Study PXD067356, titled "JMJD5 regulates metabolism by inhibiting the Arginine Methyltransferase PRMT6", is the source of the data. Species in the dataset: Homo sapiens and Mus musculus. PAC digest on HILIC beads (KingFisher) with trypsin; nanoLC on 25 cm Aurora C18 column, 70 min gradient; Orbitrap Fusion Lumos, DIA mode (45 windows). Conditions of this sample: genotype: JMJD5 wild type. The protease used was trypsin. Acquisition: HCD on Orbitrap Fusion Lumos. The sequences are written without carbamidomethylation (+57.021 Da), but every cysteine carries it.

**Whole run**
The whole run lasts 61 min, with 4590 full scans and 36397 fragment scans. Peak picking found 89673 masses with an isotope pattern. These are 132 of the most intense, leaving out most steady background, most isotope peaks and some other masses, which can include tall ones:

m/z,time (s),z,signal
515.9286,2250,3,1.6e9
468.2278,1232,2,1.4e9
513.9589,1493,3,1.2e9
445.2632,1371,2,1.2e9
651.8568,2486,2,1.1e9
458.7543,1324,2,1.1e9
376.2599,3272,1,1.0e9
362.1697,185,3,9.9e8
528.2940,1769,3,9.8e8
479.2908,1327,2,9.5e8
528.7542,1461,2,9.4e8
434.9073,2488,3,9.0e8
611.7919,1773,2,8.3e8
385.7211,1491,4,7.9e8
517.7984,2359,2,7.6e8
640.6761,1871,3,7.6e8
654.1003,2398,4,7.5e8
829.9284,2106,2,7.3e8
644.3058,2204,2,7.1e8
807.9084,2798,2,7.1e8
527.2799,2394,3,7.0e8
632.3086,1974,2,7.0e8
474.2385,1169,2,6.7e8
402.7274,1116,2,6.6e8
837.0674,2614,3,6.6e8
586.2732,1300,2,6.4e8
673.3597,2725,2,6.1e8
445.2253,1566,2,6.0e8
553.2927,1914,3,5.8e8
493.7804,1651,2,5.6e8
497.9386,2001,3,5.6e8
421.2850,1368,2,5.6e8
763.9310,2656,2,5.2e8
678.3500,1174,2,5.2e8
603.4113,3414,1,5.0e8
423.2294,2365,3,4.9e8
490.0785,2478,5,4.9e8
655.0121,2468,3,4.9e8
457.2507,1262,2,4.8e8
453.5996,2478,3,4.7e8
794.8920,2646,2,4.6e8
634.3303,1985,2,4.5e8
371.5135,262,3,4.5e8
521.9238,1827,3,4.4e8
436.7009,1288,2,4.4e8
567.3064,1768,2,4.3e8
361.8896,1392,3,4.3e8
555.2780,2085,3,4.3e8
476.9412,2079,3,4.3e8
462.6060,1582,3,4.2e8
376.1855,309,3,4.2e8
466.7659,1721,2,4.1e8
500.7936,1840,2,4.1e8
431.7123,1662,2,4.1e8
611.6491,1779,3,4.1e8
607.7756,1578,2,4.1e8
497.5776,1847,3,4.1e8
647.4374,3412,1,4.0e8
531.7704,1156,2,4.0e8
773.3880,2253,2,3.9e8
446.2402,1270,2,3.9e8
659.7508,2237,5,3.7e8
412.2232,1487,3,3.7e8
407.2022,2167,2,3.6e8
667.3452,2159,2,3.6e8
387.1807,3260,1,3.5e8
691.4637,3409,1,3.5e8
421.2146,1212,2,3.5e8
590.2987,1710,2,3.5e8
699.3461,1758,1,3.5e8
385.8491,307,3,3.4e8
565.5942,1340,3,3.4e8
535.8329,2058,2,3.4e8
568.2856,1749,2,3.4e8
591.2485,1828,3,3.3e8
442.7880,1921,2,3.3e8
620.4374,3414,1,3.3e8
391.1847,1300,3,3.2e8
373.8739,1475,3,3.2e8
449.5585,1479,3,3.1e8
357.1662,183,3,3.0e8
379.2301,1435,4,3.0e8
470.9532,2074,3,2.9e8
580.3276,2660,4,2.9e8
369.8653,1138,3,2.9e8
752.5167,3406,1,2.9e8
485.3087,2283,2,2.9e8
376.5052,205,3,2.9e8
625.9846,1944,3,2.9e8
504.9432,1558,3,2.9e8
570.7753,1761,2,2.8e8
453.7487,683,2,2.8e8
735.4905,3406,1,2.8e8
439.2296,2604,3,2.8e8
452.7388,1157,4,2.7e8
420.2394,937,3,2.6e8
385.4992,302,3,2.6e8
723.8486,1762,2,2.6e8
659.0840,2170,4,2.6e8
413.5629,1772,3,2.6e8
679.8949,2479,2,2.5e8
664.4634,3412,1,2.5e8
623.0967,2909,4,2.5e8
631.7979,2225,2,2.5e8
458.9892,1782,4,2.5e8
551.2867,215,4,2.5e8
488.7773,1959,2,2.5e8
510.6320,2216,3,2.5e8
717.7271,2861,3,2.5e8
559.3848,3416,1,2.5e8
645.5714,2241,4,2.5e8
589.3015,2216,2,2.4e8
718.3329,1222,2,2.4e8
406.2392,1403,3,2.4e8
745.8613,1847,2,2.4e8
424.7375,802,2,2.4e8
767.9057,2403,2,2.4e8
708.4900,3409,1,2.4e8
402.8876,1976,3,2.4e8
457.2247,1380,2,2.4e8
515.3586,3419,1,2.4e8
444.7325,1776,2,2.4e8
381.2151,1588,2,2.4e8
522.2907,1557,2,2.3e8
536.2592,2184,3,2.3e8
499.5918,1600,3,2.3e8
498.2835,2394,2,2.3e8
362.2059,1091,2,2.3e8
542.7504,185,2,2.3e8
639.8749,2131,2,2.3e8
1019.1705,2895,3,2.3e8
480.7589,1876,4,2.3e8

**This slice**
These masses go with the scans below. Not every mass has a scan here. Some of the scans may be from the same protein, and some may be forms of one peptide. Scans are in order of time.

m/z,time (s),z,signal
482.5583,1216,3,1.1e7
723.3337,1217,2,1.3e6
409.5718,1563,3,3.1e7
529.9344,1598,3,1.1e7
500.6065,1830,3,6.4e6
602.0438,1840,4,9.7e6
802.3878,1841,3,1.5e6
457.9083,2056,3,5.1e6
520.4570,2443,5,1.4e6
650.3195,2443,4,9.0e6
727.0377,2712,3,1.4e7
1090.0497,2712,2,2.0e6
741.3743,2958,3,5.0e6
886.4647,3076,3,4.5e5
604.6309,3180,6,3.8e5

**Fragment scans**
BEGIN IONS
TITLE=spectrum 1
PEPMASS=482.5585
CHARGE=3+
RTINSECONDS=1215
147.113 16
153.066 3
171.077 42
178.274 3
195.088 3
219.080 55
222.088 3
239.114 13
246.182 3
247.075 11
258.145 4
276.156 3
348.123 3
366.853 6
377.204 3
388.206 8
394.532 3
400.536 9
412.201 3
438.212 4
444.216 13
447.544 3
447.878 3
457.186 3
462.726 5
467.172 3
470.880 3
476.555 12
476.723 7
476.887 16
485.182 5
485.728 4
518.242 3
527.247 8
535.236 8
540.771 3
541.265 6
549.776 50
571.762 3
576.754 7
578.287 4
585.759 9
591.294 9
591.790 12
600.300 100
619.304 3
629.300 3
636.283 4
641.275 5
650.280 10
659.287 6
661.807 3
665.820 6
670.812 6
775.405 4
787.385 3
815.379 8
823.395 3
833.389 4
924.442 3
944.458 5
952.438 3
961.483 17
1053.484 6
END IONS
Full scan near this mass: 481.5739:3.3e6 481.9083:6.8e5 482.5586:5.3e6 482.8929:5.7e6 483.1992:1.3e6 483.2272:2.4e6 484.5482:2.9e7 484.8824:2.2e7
Annotation:
147.113	y1
276.156	y2
377.204	y3
619.304	y5
775.405	y6
388.206	y6++
961.483	y7
549.776	y8++
366.853	y8+++
600.300	y9++
400.536	y9+++
665.820	y10++
444.216	y10+++
247.075	b2
348.123	b3
485.182	b4
535.236	b8++
585.759	b9++
650.280	b10++
258.145	y2-H2O
944.458	y7-NH3
540.771	y8-H2O++
541.265	y8-NH3++
591.294	y9-H2O++
591.790	y9-NH3++
467.172	b4-H2O
576.754	b9-H2O++
641.275	b10-H2O++
219.080	a2
457.186	a4
476.555	parent-H2O+++
476.887	parent-NH3+++
239.114	TH internal
Hits:
* DMTHWRQNTEK [0.99]
Source protein: Dedicator of cytokinesis protein 7 (DOCK7, Q96N67)

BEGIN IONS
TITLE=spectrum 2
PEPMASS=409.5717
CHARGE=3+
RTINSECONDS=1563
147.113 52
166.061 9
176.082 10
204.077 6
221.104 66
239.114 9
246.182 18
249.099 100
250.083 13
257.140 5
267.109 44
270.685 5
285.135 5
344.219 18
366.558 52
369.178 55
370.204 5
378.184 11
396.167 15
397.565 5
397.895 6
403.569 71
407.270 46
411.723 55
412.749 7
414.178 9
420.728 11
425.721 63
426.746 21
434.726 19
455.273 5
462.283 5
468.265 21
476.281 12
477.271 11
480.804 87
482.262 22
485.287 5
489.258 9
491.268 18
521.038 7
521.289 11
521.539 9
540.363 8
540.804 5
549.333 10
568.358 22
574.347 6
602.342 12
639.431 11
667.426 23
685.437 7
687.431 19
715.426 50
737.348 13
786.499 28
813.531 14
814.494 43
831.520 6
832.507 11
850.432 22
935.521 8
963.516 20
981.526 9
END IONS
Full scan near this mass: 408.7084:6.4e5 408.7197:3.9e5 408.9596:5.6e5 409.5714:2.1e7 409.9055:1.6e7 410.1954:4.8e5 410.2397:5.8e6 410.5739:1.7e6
Annotation:
147.113	y1
246.182	y2
813.531	y7
407.270	y7++
480.804	y8++
549.333	y9++
366.558	y9+++
267.109	b2
414.178	b3
378.184	b6++
434.726	b7++
981.526	b8
491.268	b8++
540.804	b9++
249.099	b2-H2O
396.167	b3-H2O
737.348	b6-H2O
369.178	b6-H2O++
850.432	b7-H2O
425.721	b7-H2O++
963.516	b8-H2O
482.262	b8-H2O++
239.114	a2
403.569	parent-H2O+++
257.140	HF-CO internal
285.135	HF internal
455.273	GQRL internal
489.258	FGQR internal
Hits:
* EHFGQRLLVK [0.75]
* EHFGQRILVK [0.25]
The sequence fits with Ile and with Leu.
Source protein: Dedicator of cytokinesis protein 7 (DOCK7, Q96N67) (or a close relative)

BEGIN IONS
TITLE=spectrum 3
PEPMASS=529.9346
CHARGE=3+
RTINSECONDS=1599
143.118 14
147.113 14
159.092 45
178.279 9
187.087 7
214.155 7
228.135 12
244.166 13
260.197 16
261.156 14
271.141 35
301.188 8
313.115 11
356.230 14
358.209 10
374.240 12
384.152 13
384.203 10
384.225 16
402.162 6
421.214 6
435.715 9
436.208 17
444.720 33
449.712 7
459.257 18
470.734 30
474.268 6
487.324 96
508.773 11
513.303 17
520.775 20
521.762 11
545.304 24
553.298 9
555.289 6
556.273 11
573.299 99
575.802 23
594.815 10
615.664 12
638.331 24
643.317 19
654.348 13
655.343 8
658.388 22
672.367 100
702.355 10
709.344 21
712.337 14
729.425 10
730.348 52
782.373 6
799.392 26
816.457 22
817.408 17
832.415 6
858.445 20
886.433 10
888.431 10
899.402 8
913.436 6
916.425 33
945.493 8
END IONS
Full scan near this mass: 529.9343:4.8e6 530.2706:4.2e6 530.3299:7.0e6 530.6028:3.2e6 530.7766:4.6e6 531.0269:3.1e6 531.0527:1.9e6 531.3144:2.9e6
Annotation:
147.113	y1
244.166	y2
301.188	y3
358.209	y4
459.257	y5
573.299	y6
672.367	y7
858.445	y8
709.344	y13++
643.317	b6
730.348	b7
916.425	b8
555.289	y6-H2O
556.273	y6-NH3
655.343	y7-NH3
421.214	y8-NH3++
712.337	b7-H2O
899.402	b8-NH3
449.712	b8-H2O++
143.118	a2
702.355	a7
888.431	a8
159.092	Imm-W
Hits:
* GLDRSNSWVNTGGPK [0.99]
Source protein: Dedicator of cytokinesis protein 7 (DOCK7, Q96N67)

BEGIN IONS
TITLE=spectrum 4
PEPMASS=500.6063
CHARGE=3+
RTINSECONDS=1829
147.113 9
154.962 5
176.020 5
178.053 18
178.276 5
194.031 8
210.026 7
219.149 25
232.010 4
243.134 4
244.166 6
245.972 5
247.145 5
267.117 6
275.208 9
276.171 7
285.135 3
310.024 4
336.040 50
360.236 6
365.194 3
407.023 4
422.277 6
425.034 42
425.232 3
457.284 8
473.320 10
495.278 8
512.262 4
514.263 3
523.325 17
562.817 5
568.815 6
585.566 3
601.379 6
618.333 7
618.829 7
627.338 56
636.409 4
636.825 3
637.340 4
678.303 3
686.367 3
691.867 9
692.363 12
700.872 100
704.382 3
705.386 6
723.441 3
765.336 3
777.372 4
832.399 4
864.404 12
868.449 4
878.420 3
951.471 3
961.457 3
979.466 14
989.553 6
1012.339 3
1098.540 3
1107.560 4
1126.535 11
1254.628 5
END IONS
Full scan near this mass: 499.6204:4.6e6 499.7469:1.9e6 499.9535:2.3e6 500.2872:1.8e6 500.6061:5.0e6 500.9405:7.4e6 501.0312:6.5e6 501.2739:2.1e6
Annotation:
147.113	y1
275.208	y2
422.277	y3
523.325	y4
636.409	y5
723.441	y6
562.817	y9++
627.338	y10++
700.872	y11++
247.145	b2
777.372	b6
864.404	b7
618.333	y10-H2O++
618.829	y10-NH3++
691.867	y11-H2O++
692.363	y11-NH3++
219.149	a2
276.171	FK internal
Hits:
* VFERMNSLTFKK [0.99]
Source protein: Dedicator of cytokinesis protein 7 (DOCK7, Q96N67)

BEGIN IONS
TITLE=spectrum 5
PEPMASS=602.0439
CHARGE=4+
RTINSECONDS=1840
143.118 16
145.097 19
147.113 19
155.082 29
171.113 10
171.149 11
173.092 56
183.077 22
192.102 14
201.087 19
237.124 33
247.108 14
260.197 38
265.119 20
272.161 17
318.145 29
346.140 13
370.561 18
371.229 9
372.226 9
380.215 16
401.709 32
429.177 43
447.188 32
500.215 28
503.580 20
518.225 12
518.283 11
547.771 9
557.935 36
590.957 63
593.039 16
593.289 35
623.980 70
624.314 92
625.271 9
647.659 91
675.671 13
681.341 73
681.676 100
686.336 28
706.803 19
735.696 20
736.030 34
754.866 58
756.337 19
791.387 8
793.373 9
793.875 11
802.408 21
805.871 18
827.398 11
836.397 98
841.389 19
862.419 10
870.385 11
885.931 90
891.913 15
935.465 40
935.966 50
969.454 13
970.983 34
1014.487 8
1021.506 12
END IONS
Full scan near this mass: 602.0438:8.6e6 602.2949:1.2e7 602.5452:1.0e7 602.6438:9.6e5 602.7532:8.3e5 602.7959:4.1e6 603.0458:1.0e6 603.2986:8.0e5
Annotation:
147.113	y1
260.197	y2
518.283	y4
802.408	y6
401.709	y6++
1014.487	y8
686.336	y11++
754.866	y12++
503.580	y12+++
836.397	y13++
557.935	y13+++
885.931	y14++
590.957	y14+++
935.465	y15++
623.980	y15+++
970.983	y16++
647.659	y16+++
1021.506	y17++
681.341	y17+++
735.696	y18+++
201.087	b2
371.229	y3-H2O
827.398	y13-H2O++
183.077	b2-H2O
346.140	b3-H2O
447.188	b4-H2O
518.225	b5-H2O
793.373	b14-H2O++
173.092	a2
143.118	AV-CO internal
171.113	AV internal
237.124	YT-CO internal
247.108	YT-H2O internal
265.119	YT internal
272.161	TAV internal
624.314	y15+++ M+1
681.676	y17+++ M+1
736.030	y18+++ M+1
793.875	b14-H2O++ M+1
935.966	y15++ M+1
Hits:
* EAYTAVVYHNRSPDFHEEIK [0.99]
Source protein: Dedicator of cytokinesis protein 7 (DOCK7, Q96N67)

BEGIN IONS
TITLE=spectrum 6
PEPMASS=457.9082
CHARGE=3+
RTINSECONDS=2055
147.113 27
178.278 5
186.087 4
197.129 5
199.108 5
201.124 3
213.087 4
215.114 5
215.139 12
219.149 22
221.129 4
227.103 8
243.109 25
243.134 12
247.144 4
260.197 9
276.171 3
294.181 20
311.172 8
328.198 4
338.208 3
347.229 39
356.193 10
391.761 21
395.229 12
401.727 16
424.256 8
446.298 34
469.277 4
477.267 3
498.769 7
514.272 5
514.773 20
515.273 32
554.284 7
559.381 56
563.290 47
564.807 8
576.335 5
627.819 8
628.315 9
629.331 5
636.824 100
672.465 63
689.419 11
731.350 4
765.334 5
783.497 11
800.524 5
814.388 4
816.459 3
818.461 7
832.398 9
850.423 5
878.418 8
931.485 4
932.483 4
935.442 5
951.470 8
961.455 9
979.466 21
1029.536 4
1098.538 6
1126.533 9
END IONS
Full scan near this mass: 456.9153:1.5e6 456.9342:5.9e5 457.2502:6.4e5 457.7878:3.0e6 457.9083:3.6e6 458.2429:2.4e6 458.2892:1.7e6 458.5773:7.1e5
Relative to scan 4, this peptide measures about 128.09 Da lighter. Recurring here: scan 4's b2 and y1. Moved by the same mass, divided by the ion's charge: that scan's y3 to 294.181 (y2 here), y4 to 395.229 (y3 here), y9++ to 498.769 (y8++ here), y10++ to 563.290 (y9++ here), y11++ to 636.824 (y10++ here).
Annotation:
147.113	y1
294.181	y2
395.229	y3
498.769	y8++
563.290	y9++
636.824	y10++
247.144	b2
276.171	y2-H2O
554.284	y9-H2O++
627.819	y10-H2O++
628.315	y10-NH3++
219.149	a2
Hits:
* VFERMNSLTFK [0.99]
Source protein: Dedicator of cytokinesis protein 7 (DOCK7, Q96N67)
Likely co-fragmented peptide: GGQLLVSLK/2 at m/z 457.79, with b3 243.109, y2 260.197, y3 347.229, b4 356.193, y4 446.298, b5 469.277, y5 559.381, y6 672.465, y7 800.524

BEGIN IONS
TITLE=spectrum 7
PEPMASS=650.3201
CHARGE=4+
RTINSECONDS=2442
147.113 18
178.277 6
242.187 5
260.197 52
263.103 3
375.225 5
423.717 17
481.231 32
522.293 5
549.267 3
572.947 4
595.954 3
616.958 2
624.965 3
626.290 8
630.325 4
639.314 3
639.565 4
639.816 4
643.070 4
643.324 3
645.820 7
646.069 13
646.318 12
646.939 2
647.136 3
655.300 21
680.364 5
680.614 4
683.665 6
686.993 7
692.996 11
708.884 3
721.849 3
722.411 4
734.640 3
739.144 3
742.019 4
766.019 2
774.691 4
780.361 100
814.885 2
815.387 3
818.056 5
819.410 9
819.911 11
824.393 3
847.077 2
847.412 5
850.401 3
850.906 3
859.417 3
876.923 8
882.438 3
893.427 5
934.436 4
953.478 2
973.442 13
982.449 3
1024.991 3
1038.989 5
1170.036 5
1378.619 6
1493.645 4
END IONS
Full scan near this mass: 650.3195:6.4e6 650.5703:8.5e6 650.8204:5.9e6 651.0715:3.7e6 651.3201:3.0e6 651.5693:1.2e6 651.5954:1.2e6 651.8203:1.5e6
Annotation:
147.113	y1
260.197	y2
375.225	y3
522.293	y4
722.411	y6
882.438	y7
953.478	y8
819.410	y14++
876.923	y15++
934.436	y16++
423.717	b7++
481.231	b8++
549.267	b14+++
572.947	b15+++
626.290	b16+++
982.449	b17++
655.300	b17+++
1038.989	b18++
692.996	b18+++
742.019	b19+++
1170.036	b20++
780.361	b20+++
818.056	b21+++
242.187	y2-H2O
721.849	b13-NH3++
814.885	b14-NH3++
850.401	b15-NH3++
973.442	b17-H2O++
645.820	parent-H2O++++
646.069	parent-NH3++++
263.103	FD internal
646.318	parent-NH3++++ M+1
815.387	b14-NH3++ M+1
819.911	y14++ M+1
850.906	b15-NH3++ M+1
Hits:
* RRSMSIDDTPRGSWACSIFDLK [0.99]
Source protein: Dedicator of cytokinesis protein 7 (DOCK7, Q96N67)

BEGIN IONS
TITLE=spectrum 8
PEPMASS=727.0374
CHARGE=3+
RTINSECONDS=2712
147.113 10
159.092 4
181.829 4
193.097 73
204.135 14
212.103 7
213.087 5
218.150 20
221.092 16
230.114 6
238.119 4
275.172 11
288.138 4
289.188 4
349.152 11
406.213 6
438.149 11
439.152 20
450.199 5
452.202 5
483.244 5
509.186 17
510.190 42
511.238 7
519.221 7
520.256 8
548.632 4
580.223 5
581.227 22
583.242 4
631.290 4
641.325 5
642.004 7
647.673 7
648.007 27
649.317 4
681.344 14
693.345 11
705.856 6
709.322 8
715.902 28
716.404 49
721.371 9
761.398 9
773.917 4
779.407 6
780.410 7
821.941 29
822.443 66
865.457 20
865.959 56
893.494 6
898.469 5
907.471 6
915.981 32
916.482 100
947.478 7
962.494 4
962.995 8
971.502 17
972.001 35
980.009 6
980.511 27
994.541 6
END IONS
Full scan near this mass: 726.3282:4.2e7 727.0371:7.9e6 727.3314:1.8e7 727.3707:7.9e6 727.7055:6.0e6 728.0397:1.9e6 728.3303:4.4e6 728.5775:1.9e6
Annotation:
147.113	y1
204.135	y2
275.172	y3
406.213	y4
520.256	y5
761.398	y7
947.478	y8
715.902	y12++
821.941	y14++
865.457	y15++
915.981	y16++
980.009	y17++
221.092	b2
349.152	b3
450.199	b4
631.290	y6-NH3
907.471	y16-NH3++
971.502	y17-NH3++
519.221	b5-H2O
193.097	a2
159.092	Imm-W
972.001	y17-NH3++ M+1
Hits:
* GYQTSPDLRLTWLQNMAGK [0.99]
Source protein: Dedicator of cytokinesis protein 7 (DOCK7, Q96N67)

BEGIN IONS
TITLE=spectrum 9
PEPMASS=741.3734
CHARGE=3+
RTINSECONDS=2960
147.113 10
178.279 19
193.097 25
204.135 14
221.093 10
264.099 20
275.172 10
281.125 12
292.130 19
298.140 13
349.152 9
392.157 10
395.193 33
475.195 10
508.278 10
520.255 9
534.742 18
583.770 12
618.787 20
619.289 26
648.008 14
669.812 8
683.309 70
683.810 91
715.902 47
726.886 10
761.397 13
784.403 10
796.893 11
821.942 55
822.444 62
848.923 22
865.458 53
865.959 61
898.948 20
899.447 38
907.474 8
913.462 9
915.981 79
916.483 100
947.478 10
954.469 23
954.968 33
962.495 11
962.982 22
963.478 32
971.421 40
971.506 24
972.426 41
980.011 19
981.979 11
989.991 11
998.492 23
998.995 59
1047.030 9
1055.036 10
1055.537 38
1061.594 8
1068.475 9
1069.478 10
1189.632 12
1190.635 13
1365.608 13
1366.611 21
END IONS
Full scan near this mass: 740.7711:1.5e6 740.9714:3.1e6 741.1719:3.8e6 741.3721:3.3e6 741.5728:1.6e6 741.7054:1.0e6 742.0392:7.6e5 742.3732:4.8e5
Against scan 8, this peptide measures about 43.01 Da heavier. Recurring here: scan 8's y5, y7, y8, y12++, y14++, y15++, y16++ and y17++. Shifted by that mass: scan 8's b2 to 264.099, b3 to 392.157.
Annotation:
147.113	y1
204.135	y2
275.172	y3
520.255	y5
761.397	y7
947.478	y8
715.902	y12++
821.942	y14++
865.458	y15++
915.981	y16++
980.011	y17++
264.099	b2
392.157	b3
907.474	y16-NH3++
971.506	y17-NH3++
475.195	b4-H2O
822.444	y14++ M+1
865.959	y15++ M+1
916.483	y16++ M+1
Hits:
* (+43.01)-GYQTSPDLRLTWLQNMAGK [0.80]
Source protein: Dedicator of cytokinesis protein 7 (DOCK7, Q96N67), if the peptide is right

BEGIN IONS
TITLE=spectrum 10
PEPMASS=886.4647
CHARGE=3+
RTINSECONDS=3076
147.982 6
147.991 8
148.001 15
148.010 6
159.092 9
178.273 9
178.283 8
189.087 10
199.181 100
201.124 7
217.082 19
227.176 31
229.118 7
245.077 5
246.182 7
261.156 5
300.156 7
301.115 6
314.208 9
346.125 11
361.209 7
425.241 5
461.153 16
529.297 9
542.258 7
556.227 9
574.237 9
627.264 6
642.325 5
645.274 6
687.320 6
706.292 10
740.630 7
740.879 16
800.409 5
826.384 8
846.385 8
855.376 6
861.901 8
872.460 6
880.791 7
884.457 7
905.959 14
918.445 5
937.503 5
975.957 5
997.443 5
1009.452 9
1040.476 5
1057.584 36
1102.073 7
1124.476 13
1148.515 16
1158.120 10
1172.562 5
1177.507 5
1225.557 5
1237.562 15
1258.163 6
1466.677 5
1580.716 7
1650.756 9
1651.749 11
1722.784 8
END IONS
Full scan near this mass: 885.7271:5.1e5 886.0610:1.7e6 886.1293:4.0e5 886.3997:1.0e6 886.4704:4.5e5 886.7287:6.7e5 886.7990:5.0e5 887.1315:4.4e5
Annotation:
1057.584	y9
529.297	y9++
937.503	y16++
880.791	parent-NH3+++
159.092	Imm-W
Hits:
* QNTPLETPVGYTWIPMLQN(+0.98)GRLK [0.30]
* QNTPLETPVGYTWIPMLQ(+0.98)NGRLK [0.05]
Localization is not certain.
Source protein: Dedicator of cytokinesis protein 7 (DOCK7, Q96N67), if the peptide is right

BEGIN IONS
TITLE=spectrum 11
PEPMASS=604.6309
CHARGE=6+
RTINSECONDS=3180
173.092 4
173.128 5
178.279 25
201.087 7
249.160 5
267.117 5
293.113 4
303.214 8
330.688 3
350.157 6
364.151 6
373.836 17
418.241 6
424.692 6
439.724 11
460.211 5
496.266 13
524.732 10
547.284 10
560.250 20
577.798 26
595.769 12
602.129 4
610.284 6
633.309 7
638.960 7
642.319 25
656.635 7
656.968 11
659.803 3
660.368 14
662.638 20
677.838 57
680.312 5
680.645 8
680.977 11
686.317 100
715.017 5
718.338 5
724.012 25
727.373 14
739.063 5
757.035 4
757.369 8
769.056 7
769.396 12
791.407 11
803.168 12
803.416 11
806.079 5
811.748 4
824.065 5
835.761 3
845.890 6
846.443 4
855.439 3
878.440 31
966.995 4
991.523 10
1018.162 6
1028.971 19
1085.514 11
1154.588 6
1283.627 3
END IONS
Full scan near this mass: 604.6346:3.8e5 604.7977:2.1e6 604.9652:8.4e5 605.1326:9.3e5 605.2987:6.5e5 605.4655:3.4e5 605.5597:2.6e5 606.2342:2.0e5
Annotation:
303.214	y2
418.241	y3
547.284	y4
660.368	y5
330.688	y5++
791.407	y6
878.440	y7
439.724	y7++
991.523	y8
496.266	y8++
1154.588	y9
577.798	y9++
1283.627	y10
642.319	y10++
677.838	y11++
727.373	y12++
966.995	y17++
769.056	y20+++
811.748	y21+++
424.692	b7++
460.211	b8++
524.732	b9++
350.157	b9+++
560.250	b10++
373.836	b10+++
595.769	b11++
659.803	b12++
845.890	b15++
638.960	b17+++
662.638	b18+++
1028.971	b19++
686.317	b19+++
1085.514	b20++
724.012	b20+++
757.035	b21+++
633.309	y10-H2O++
846.443	y15-NH3++
173.092	AE-CO internal
201.087	AE internal
293.113	EY internal
364.151	AEY internal
757.369	b21+++ M+1
769.396	y20+++ M+1
Hits:
* HSERSNHAEAAQCLVHSAALVAEYLSMLEDRK [0.99]
Source protein: Dedicator of cytokinesis protein 7 (DOCK7, Q96N67)

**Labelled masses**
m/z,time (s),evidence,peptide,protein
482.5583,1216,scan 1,DMTHWRQNTEK,DOCK7
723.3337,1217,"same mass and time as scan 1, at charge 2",DMTHWRQNTEK,DOCK7
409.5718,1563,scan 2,EHFGQRLLVK (I or L uncertain),DOCK7 (or a close relative)
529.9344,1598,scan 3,GLDRSNSWVNTGGPK,DOCK7
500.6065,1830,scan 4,VFERMNSLTFKK,DOCK7
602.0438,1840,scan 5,EAYTAVVYHNRSPDFHEEIK,DOCK7
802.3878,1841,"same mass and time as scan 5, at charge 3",EAYTAVVYHNRSPDFHEEIK,DOCK7
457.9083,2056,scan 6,VFERMNSLTFK,DOCK7
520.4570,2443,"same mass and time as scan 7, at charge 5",RRSMSIDDTPRGSWACSIFDLK,DOCK7
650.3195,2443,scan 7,RRSMSIDDTPRGSWACSIFDLK,DOCK7
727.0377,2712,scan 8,GYQTSPDLRLTWLQNMAGK,DOCK7
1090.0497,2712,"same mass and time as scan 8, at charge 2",GYQTSPDLRLTWLQNMAGK,DOCK7
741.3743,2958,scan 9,(+43.01)-GYQTSPDLRLTWLQNMAGK (uncertain),"DOCK7, if the peptide is right"
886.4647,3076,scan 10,QNTPLETPVGYTWIPMLQN(+0.98)GRLK (only a guess),"DOCK7, if the peptide is right"
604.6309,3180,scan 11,HSERSNHAEAAQCLVHSAALVAEYLSMLEDRK,DOCK7

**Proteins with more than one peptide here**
- Scans 1, 2, 3, 4, 5, 6, 7, 8 and 11: 9 peptides of Dedicator of cytokinesis protein 7 (DOCK7, Q96N67). These scans cover residues 178-199, 259-268, 614-633, 923-937, 1377-1388, 1447-1457 and 1679-1729 of its 2140 residues. 1 of the peptides could also come from a close relative. Scans 9 and 10 may belong here too.